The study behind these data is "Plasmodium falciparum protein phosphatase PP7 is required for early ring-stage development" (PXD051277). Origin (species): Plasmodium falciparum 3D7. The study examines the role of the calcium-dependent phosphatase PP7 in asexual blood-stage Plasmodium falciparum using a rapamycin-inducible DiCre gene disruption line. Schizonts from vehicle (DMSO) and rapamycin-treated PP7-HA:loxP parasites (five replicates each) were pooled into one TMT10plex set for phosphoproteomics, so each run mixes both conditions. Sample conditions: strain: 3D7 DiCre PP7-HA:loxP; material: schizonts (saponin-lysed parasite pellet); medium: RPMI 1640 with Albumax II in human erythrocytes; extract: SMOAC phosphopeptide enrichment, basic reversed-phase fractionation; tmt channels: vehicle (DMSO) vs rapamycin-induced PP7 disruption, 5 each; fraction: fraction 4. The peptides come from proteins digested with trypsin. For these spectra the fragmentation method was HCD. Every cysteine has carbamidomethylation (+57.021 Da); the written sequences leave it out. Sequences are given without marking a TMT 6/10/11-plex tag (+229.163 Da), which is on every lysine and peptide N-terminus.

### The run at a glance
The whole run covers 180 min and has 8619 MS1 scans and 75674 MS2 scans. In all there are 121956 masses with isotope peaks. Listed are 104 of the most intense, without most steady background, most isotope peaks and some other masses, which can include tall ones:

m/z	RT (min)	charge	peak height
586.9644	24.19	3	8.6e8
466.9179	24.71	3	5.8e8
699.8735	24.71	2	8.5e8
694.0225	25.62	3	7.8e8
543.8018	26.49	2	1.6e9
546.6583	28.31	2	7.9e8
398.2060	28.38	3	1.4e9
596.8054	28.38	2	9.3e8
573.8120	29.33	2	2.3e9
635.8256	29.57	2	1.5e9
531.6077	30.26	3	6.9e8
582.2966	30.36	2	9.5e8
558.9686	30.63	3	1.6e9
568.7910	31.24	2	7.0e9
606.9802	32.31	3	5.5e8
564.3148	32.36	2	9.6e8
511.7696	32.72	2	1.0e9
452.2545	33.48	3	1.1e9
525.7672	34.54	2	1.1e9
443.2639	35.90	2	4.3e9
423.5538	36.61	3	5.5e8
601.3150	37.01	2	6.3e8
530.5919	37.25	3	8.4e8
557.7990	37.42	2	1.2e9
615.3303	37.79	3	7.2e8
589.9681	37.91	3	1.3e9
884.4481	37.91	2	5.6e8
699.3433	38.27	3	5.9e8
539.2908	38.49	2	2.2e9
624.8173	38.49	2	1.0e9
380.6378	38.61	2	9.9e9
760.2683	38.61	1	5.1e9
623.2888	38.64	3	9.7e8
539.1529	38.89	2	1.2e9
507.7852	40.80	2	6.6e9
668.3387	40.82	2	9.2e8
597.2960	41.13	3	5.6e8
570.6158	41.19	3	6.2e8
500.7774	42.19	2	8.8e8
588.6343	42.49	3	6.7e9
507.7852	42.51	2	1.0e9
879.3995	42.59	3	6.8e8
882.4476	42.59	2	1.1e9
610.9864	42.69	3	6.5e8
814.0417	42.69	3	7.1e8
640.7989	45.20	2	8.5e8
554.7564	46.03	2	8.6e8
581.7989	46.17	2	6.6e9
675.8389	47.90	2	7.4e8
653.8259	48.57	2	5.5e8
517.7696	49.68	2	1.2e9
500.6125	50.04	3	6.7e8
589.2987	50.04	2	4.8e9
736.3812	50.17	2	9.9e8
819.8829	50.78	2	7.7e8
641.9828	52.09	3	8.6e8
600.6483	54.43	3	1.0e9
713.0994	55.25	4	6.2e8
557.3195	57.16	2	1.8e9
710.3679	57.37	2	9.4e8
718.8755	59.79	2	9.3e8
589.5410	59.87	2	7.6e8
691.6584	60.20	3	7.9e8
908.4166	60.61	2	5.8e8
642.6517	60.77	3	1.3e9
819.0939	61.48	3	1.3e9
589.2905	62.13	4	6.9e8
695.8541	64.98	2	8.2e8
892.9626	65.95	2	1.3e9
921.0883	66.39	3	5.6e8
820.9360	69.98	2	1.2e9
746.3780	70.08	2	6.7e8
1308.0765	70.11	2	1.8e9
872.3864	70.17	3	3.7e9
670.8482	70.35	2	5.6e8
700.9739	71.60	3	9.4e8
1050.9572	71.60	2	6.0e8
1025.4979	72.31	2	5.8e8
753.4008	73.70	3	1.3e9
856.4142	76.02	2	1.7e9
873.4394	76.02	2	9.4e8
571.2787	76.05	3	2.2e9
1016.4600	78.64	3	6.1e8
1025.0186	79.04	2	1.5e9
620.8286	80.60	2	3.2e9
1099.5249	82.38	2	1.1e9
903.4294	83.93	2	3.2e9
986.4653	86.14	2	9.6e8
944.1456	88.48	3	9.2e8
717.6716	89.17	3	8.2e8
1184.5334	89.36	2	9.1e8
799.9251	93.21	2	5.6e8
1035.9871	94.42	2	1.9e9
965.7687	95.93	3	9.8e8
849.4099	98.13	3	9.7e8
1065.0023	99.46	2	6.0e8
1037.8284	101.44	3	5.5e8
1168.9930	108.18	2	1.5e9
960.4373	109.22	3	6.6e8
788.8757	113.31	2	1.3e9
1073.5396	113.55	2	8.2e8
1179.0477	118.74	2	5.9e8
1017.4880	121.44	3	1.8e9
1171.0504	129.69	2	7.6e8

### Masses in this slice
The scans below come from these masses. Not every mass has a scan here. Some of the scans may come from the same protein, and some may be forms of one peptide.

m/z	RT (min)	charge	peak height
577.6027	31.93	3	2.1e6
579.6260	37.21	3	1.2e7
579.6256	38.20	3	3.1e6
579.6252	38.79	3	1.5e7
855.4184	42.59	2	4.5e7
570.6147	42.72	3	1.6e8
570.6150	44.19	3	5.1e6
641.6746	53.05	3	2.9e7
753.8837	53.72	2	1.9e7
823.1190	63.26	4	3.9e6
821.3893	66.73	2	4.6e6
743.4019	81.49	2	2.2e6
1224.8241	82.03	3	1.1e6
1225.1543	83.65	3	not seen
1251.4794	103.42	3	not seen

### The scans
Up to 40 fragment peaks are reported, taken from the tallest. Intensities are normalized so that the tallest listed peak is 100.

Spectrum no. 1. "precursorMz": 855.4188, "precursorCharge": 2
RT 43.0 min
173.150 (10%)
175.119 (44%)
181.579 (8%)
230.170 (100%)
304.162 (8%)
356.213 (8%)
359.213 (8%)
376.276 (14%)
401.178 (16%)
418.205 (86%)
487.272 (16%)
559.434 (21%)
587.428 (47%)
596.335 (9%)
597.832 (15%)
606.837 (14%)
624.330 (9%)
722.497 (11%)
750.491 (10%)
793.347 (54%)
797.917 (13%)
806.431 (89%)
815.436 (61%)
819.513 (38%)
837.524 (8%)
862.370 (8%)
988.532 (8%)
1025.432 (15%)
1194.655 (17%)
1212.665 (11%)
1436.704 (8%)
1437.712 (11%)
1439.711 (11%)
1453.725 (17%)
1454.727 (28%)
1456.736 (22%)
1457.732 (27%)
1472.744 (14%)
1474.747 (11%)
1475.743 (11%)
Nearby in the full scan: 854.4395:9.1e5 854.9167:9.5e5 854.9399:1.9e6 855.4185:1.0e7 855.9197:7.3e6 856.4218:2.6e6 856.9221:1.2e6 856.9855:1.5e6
Sequence: KYS[Phospho]PYDNER
Probability correct: 0.99
Source protein: Uncharacterized protein (PF3D7_0923400, Q8I2S2)
Peak labels: 175.119 y1, 304.162 y2, 418.205 y3, 793.347 y6, 587.428 b1, 750.491 b2, 401.178 y3-NH3, 862.370 y7-H3PO4, 1025.432 y8-H3PO4, 819.513 b3-H3PO4, 1194.655 b6-H3PO4, 597.832 b6-H3PO4++, 559.434 a1, 722.497 a2, 806.431 precursor-H3PO4++, 230.170 tag ion

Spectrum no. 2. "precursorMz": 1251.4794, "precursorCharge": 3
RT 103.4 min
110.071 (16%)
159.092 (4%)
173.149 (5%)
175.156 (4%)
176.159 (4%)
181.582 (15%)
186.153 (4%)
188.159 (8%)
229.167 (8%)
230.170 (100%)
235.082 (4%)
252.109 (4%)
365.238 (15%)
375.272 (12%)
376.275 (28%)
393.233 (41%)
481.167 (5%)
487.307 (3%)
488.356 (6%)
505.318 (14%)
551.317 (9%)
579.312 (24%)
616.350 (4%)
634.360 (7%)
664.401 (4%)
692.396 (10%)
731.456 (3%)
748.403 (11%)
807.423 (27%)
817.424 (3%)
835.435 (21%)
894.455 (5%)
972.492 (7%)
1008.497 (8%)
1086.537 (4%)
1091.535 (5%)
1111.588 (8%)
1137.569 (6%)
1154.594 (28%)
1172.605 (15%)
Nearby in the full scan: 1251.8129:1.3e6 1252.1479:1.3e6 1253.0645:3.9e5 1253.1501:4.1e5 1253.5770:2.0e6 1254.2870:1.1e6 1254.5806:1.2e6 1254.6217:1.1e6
Sequence: YWIDSNT[Phospho]S[Phospho]S[Phospho]DNDNNNNNNDNHSNEEK
Probability correct: 0.90
Source protein: Uncharacterized protein (PF3D7_0923400, Q8I2S2)
Peak labels: 376.275 y1, 505.318 y2, 634.360 y3, 748.403 y4, 835.435 y5, 972.492 y6, 1086.537 y7, 393.233 b1, 579.312 b2, 692.396 b3, 807.423 b4, 894.455 b5, 1008.497 b6, 487.307 y2-H2O, 616.350 y3-H2O, 817.424 y5-H2O, 1091.535 b7-H3PO4, 365.238 a1, 551.317 a2, 664.401 a3, 252.109 internal NH, 110.071 H immonium, 159.092 W immonium, 230.170 tag ion

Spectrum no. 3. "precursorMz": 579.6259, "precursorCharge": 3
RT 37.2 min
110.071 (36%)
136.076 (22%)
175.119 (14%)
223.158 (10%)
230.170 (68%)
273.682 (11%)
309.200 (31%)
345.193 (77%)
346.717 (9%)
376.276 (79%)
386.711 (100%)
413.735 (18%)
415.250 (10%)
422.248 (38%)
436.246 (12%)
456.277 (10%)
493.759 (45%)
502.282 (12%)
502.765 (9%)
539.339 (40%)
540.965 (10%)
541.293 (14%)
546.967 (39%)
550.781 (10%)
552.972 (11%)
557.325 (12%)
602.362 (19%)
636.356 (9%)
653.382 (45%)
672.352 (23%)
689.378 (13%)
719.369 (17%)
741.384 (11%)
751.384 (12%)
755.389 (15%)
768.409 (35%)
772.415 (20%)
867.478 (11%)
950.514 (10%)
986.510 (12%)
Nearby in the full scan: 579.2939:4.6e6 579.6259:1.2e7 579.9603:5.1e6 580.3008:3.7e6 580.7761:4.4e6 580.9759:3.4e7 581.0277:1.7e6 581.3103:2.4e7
Sequence: RSTDT[Phospho]VDNYK
Probability correct: 0.99
Source protein: Uncharacterized protein (PF3D7_0923400, Q8I2S2)
Peak labels: 376.276 y1, 539.339 y2, 653.382 y3, 768.409 y4, 867.478 y5, 689.378 b4, 345.193 b4++, 636.356 y3-NH3, 751.384 y4-NH3, 950.514 y6-H3PO4, 456.277 b2-NH3, 557.325 b3-NH3, 672.352 b4-NH3, 772.415 b5-H3PO4, 386.711 b5-H3PO4++, 436.246 b6-H3PO4++, 986.510 b7-H3PO4, 493.759 b7-H3PO4++, 550.781 b8-H3PO4++, 546.967 precursor-H3PO4+++, 136.076 Y immonium, 230.170 tag ion

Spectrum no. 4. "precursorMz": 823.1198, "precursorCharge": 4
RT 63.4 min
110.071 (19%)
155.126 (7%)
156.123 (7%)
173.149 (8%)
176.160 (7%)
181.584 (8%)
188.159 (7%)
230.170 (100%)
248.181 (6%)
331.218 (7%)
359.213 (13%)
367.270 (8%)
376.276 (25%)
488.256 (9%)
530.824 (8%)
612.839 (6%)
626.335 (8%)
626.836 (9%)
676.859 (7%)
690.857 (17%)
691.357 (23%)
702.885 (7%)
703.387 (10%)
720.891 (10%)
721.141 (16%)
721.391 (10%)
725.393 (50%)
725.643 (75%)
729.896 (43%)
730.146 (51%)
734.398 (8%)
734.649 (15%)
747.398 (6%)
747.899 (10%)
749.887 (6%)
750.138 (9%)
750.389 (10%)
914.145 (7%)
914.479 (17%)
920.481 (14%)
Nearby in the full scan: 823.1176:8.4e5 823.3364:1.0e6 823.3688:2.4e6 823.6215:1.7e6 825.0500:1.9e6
Sequence: EEYKNEEIS[Phospho]S[Phospho]S[Phospho]HES[Phospho]EKK
Probability correct: 0.90
Source protein: Uncharacterized protein (PF3D7_0923400, Q8I2S2)
Peak labels: 376.276 y1, 367.270 y2++, 359.213 b1, 488.256 b2, 626.335 b6++, 690.857 b7++, 747.398 b8++, 530.824 y5-H3PO4++, 331.218 a1, 110.071 H immonium, 230.170 tag ion, 626.836 b6++ iso1, 691.357 b7++ iso1, 747.899 b8++ iso1

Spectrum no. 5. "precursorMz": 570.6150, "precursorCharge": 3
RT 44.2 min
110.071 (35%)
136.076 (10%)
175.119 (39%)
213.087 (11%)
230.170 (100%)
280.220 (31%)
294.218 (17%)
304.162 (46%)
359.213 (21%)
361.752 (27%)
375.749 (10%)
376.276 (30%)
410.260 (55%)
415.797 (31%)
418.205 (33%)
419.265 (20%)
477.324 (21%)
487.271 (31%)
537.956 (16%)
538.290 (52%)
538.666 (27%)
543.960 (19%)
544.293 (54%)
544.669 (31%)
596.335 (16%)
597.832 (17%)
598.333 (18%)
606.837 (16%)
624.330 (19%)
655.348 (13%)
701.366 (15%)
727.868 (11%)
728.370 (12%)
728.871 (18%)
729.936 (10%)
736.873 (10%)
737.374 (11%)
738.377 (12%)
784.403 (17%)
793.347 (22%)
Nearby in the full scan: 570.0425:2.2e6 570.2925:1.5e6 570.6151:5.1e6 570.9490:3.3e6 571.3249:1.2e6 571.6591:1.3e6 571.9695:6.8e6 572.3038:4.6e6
Same neutral mass as scan 1, at another charge. The peaks in common include scan 1's y1, y2, y3 and y6.
Sequence: KYS[Phospho]PYDNER
Probability correct: 0.99
Source protein: Uncharacterized protein (PF3D7_0923400, Q8I2S2)
Peak labels: 175.119 y1, 304.162 y2, 418.205 y3, 793.347 y6, 294.218 b1++, 375.749 b2++, 410.260 b3-H3PO4++, 597.832 b6-H3PO4++, 537.956 precursor-H3PO4+++, 136.076 Y immonium, 230.170 tag ion, 598.333 b6-H3PO4++ iso1

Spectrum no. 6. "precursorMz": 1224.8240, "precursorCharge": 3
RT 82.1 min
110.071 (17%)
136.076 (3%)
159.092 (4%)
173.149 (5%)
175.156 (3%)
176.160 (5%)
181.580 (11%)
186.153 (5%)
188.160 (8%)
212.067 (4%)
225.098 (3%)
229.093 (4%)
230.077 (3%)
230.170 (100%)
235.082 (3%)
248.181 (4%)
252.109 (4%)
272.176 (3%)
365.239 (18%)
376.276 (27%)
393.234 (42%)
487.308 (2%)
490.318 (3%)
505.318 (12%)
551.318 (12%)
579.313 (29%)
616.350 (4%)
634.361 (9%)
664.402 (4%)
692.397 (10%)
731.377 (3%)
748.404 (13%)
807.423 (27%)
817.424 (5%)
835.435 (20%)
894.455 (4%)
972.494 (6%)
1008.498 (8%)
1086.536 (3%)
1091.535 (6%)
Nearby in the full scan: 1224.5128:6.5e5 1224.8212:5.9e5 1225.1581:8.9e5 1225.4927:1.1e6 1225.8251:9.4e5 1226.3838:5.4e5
Sequence: YWIDSNT[Phospho]SS[Phospho]DNDNNNNNNDNHSNEEK
Probability correct: 0.35
Could also be: YWIDSNT[Phospho]S[Phospho]SDNDNNNNNNDNHSNEEK (confidence 0.35); YWIDSNTS[Phospho]S[Phospho]DNDNNNNNNDNHSNEEK (confidence 0.25)
Source protein: Uncharacterized protein (PF3D7_0923400, Q8I2S2)
Peak labels (top candidate): 376.276 y1, 505.318 y2, 634.361 y3, 748.404 y4, 835.435 y5, 972.494 y6, 1086.536 y7, 393.234 b1, 579.313 b2, 692.397 b3, 807.423 b4, 894.455 b5, 1008.498 b6, 487.308 y2-H2O, 616.350 y3-H2O, 731.377 y4-NH3, 817.424 y5-H2O, 1091.535 b7-H3PO4, 365.239 a1, 551.318 a2, 664.402 a3, 225.098 internal HS, 229.093 internal NN, 230.077 internal DN, 252.109 internal NH, 110.071 H immonium, 136.076 Y immonium, 159.092 W immonium, 230.170 tag ion

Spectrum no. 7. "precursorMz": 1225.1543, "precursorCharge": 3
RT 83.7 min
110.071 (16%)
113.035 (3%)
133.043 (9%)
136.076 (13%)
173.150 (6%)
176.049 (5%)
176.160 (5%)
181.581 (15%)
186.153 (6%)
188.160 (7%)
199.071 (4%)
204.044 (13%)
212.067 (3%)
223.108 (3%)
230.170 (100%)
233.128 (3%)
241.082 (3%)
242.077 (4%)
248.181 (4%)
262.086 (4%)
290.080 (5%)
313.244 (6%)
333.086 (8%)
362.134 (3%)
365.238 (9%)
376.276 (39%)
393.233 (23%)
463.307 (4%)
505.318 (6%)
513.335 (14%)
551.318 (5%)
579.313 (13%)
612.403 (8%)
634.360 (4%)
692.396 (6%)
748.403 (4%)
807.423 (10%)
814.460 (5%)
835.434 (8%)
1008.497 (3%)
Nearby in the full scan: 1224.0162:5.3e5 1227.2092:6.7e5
Sequence: YWIDSNTS[Phospho]S[Phospho]DNDNNNNNNDNHSNEEK at M+1
Probability correct: 0.20
Could also be: YWIDSNT[Phospho]S[Phospho]SDNDNNNNNNDNHSNEEK at M+1 (confidence 0.15); YWIDSNT[Phospho]SS[Phospho]DNDNNNNNNDNHSNEEK at M+1 (confidence 0.15)
Source protein: Uncharacterized protein (PF3D7_0923400, Q8I2S2), if the peptide is right
Peak labels (top candidate): 376.276 y1, 505.318 y2, 634.360 y3, 748.403 y4, 835.434 y5, 393.233 b1, 579.313 b2, 692.396 b3, 807.423 b4, 1008.497 b6, 365.238 a1, 551.318 a2, 110.071 H immonium, 136.076 Y immonium, 230.170 tag ion

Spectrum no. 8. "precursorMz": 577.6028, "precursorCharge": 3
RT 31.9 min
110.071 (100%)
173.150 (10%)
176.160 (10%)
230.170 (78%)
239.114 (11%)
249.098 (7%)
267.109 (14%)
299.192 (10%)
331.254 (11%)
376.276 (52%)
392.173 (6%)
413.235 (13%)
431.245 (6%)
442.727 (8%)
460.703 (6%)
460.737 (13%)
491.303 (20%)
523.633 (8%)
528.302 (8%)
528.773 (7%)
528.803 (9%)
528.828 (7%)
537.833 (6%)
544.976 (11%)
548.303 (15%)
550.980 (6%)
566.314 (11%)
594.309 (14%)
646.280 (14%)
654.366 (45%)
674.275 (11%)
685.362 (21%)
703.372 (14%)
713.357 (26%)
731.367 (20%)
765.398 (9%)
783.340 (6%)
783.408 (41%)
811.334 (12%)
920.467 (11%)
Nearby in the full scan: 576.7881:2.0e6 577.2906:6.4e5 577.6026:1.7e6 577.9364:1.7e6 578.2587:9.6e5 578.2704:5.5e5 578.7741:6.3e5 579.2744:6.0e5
Sequence: S[Phospho]NYHHEYDK
Probability correct: 0.90
Could also be: SNY[Phospho]HHEYDK (confidence 0.10)
Source protein: Uncharacterized protein (PF3D7_0923400, Q8I2S2)
Peak labels (top candidate): 376.276 y1, 491.303 y2, 654.366 y3, 783.408 y4, 920.467 y5, 460.737 y5++, 674.275 b3, 811.334 b4, 765.398 y4-H2O, 413.235 b2-H3PO4, 713.357 b4-H3PO4, 646.280 a3, 783.340 a4, 239.114 internal HE-CO, 249.098 internal HE-H2O, 267.109 internal HE, 110.071 H immonium, 230.170 tag ion

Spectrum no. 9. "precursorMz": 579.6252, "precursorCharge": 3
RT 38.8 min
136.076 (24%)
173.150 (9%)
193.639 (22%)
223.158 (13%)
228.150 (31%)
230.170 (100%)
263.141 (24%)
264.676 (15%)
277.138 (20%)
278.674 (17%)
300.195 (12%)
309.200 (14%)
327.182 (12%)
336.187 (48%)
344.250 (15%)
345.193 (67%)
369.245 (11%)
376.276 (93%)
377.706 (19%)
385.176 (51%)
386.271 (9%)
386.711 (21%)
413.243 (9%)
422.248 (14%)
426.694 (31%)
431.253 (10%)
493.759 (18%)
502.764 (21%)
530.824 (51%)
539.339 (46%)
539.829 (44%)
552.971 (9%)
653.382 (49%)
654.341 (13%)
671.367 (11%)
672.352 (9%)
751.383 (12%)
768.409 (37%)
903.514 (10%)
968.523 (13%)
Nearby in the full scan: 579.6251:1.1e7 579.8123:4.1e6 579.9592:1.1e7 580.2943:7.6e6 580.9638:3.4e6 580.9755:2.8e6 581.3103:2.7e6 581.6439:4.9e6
The same precursor as scan 3, but 2 min later. A modification may sit on another residue here, which would move the fragments between the two sites. Recurring here: scan 3's y1, y2, y3 and y4.
Sequence: RS[Phospho]TDTVDNYK
Probability correct: 0.95
Source protein: Uncharacterized protein (PF3D7_0923400, Q8I2S2)
Peak labels: 376.276 y1, 539.339 y2, 653.382 y3, 768.409 y4, 968.523 y6, 386.271 b1, 193.639 b1++, 277.138 b2++, 385.176 b4++, 751.383 y4-NH3, 228.150 b2-H3PO4++, 278.674 b3-H3PO4++, 671.367 b4-H3PO4, 336.187 b4-H3PO4++, 386.711 b5-H3PO4++, 426.694 b5-H2O++, 493.759 b7-H3PO4++, 136.076 Y immonium, 230.170 tag ion

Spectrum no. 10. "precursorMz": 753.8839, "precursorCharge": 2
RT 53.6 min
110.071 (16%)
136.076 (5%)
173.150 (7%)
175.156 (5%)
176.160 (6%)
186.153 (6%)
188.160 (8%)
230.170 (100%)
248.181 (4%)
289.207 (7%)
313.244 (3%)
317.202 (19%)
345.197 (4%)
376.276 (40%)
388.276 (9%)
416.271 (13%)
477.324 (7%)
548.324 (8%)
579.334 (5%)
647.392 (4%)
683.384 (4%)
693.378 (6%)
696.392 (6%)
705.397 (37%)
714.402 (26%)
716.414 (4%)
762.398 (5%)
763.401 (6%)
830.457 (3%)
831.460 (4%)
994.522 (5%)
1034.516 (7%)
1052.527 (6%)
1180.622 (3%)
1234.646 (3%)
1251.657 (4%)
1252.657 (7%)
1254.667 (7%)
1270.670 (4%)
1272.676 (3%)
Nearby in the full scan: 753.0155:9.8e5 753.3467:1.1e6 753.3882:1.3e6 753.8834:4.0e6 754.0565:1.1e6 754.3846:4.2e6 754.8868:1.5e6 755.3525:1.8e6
Sequence: SVYNS[Phospho]VGDK
Probability correct: 0.99
Source protein: Uncharacterized protein (PF3D7_0923400, Q8I2S2)
Peak labels: 376.276 y1, 548.324 y3, 647.392 y4, 317.202 b1, 416.271 b2, 579.334 b3, 693.378 b4, 716.414 y5-H3PO4, 830.457 y6-H3PO4, 762.398 b5-H3PO4, 289.207 a1, 388.276 a2, 136.076 Y immonium, 230.170 tag ion

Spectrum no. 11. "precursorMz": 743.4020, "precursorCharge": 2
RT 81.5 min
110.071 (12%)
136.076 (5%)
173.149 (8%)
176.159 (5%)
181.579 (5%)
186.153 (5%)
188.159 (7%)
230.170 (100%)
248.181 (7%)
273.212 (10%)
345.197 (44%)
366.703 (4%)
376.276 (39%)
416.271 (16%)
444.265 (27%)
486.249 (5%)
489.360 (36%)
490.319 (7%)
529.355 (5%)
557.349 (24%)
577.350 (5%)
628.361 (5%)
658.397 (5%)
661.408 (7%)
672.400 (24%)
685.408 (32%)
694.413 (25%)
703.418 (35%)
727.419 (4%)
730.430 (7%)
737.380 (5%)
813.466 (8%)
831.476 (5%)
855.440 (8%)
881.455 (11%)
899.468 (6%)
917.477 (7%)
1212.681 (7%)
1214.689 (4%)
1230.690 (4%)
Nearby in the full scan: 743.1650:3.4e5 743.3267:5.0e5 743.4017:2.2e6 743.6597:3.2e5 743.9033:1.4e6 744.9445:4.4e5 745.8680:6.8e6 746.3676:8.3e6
Sequence: DVLTS[Phospho]GDIK
Probability correct: 0.98
Source protein: Uncharacterized protein (PF3D7_0923400, Q8I2S2)
Peak labels: 376.276 y1, 489.360 y2, 661.408 y4, 345.197 b1, 444.265 b2, 557.349 b3, 658.397 b4, 730.430 y5-H3PO4, 831.476 y6-H3PO4, 727.419 b5-H3PO4, 899.468 b7-H3PO4, 416.271 a2, 529.355 a3, 694.413 precursor-H3PO4++, 230.170 tag ion

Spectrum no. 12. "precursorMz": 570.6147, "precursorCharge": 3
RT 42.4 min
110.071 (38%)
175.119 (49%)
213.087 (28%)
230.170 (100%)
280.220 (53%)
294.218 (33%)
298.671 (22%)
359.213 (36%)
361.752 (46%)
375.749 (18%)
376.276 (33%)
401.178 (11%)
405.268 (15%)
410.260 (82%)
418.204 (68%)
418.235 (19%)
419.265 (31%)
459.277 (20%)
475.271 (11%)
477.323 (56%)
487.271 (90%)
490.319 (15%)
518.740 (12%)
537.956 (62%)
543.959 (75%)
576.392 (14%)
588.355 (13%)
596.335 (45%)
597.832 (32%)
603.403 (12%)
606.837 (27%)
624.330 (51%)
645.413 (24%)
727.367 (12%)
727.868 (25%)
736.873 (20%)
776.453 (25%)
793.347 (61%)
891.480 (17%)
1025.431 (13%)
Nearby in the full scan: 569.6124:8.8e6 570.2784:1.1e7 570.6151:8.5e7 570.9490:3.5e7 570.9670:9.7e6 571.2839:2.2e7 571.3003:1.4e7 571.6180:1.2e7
Same neutral mass as scan 1, in a different charge state. The peaks in common include scan 1's y1, y3 and y6.
Sequence: KYS[Phospho]PYDNER
Probability correct: 0.99
Source protein: Uncharacterized protein (PF3D7_0923400, Q8I2S2)
Peak labels: 175.119 y1, 418.204 y3, 793.347 y6, 294.218 b1++, 375.749 b2++, 401.178 y3-NH3, 1025.431 y8-H3PO4, 410.260 b3-H3PO4++, 597.832 b6-H3PO4++, 537.956 precursor-H3PO4+++, 230.170 tag ion

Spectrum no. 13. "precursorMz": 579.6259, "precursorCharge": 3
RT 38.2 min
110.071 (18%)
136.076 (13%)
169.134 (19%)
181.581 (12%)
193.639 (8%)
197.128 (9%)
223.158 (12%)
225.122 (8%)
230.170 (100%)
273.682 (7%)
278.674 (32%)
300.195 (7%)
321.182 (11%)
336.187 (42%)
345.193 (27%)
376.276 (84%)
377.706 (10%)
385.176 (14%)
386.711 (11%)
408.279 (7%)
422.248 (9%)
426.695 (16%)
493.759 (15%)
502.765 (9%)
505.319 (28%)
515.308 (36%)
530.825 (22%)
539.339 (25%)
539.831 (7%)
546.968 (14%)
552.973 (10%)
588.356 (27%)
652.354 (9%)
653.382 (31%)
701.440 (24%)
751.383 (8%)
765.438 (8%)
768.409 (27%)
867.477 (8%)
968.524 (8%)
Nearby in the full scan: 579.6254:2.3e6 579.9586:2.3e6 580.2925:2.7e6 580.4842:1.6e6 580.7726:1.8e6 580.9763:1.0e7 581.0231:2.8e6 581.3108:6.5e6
Same precursor as scan 3. A modification may sit on another residue here, which would move the fragments between the two sites. Shared peaks include scan 3's y1, y2, y3, y4 and y5.
Sequence: RST[Phospho]DTVDNYK
Probability correct: 0.65
Could also be: RS[Phospho]TDTVDNYK (confidence 0.35)
Source protein: Uncharacterized protein (PF3D7_0923400, Q8I2S2)
Peak labels (top candidate): 376.276 y1, 539.339 y2, 653.382 y3, 768.409 y4, 867.477 y5, 968.524 y6, 193.639 b1++, 385.176 b4++, 751.383 y4-NH3, 278.674 b3-H3PO4++, 336.187 b4-H3PO4++, 386.711 b5-H3PO4++, 426.695 b5-H2O++, 493.759 b7-H3PO4++, 546.968 precursor-H3PO4+++, 136.076 Y immonium, 230.170 tag ion

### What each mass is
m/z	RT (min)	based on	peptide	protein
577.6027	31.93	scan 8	S[Phospho]NYHHEYDK (site uncertain)	Uncharacterized protein (Q8I2S2)
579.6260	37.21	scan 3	RSTDT[Phospho]VDNYK	Uncharacterized protein (Q8I2S2)
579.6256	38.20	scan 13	RST[Phospho]DTVDNYK (site uncertain)	Uncharacterized protein (Q8I2S2)
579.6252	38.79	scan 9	RS[Phospho]TDTVDNYK	Uncharacterized protein (Q8I2S2)
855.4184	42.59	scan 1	KYS[Phospho]PYDNER	Uncharacterized protein (Q8I2S2)
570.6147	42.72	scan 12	KYS[Phospho]PYDNER	Uncharacterized protein (Q8I2S2)
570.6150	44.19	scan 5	KYS[Phospho]PYDNER	Uncharacterized protein (Q8I2S2)
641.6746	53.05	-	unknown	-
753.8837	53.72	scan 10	SVYNS[Phospho]VGDK	Uncharacterized protein (Q8I2S2)
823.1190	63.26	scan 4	EEYKNEEIS[Phospho]S[Phospho]S[Phospho]HES[Phospho]EKK	Uncharacterized protein (Q8I2S2)
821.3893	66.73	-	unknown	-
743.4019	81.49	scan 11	DVLTS[Phospho]GDIK	Uncharacterized protein (Q8I2S2)
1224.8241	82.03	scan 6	YWIDSNT[Phospho]SS[Phospho]DNDNNNNNNDNHSNEEK (site uncertain)	Uncharacterized protein (Q8I2S2)
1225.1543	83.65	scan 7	YWIDSNTS[Phospho]S[Phospho]DNDNNNNNNDNHSNEEK at M+1 (only a guess)	Uncharacterized protein (Q8I2S2), if the peptide is right
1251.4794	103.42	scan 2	YWIDSNT[Phospho]S[Phospho]S[Phospho]DNDNNNNNNDNHSNEEK	Uncharacterized protein (Q8I2S2)

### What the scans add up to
- Scans 1, 2, 3, 4, 5, 6, 8, 9, 10, 11, 12 and 13: 7 peptides of Uncharacterized protein (PF3D7_0923400, Q8I2S2). These scans cover residues 187-195, 322-331, 347-355, 367-383, 404-412, 468-476 and 647-672 of its 1104 residues. Scan 7 may belong here too.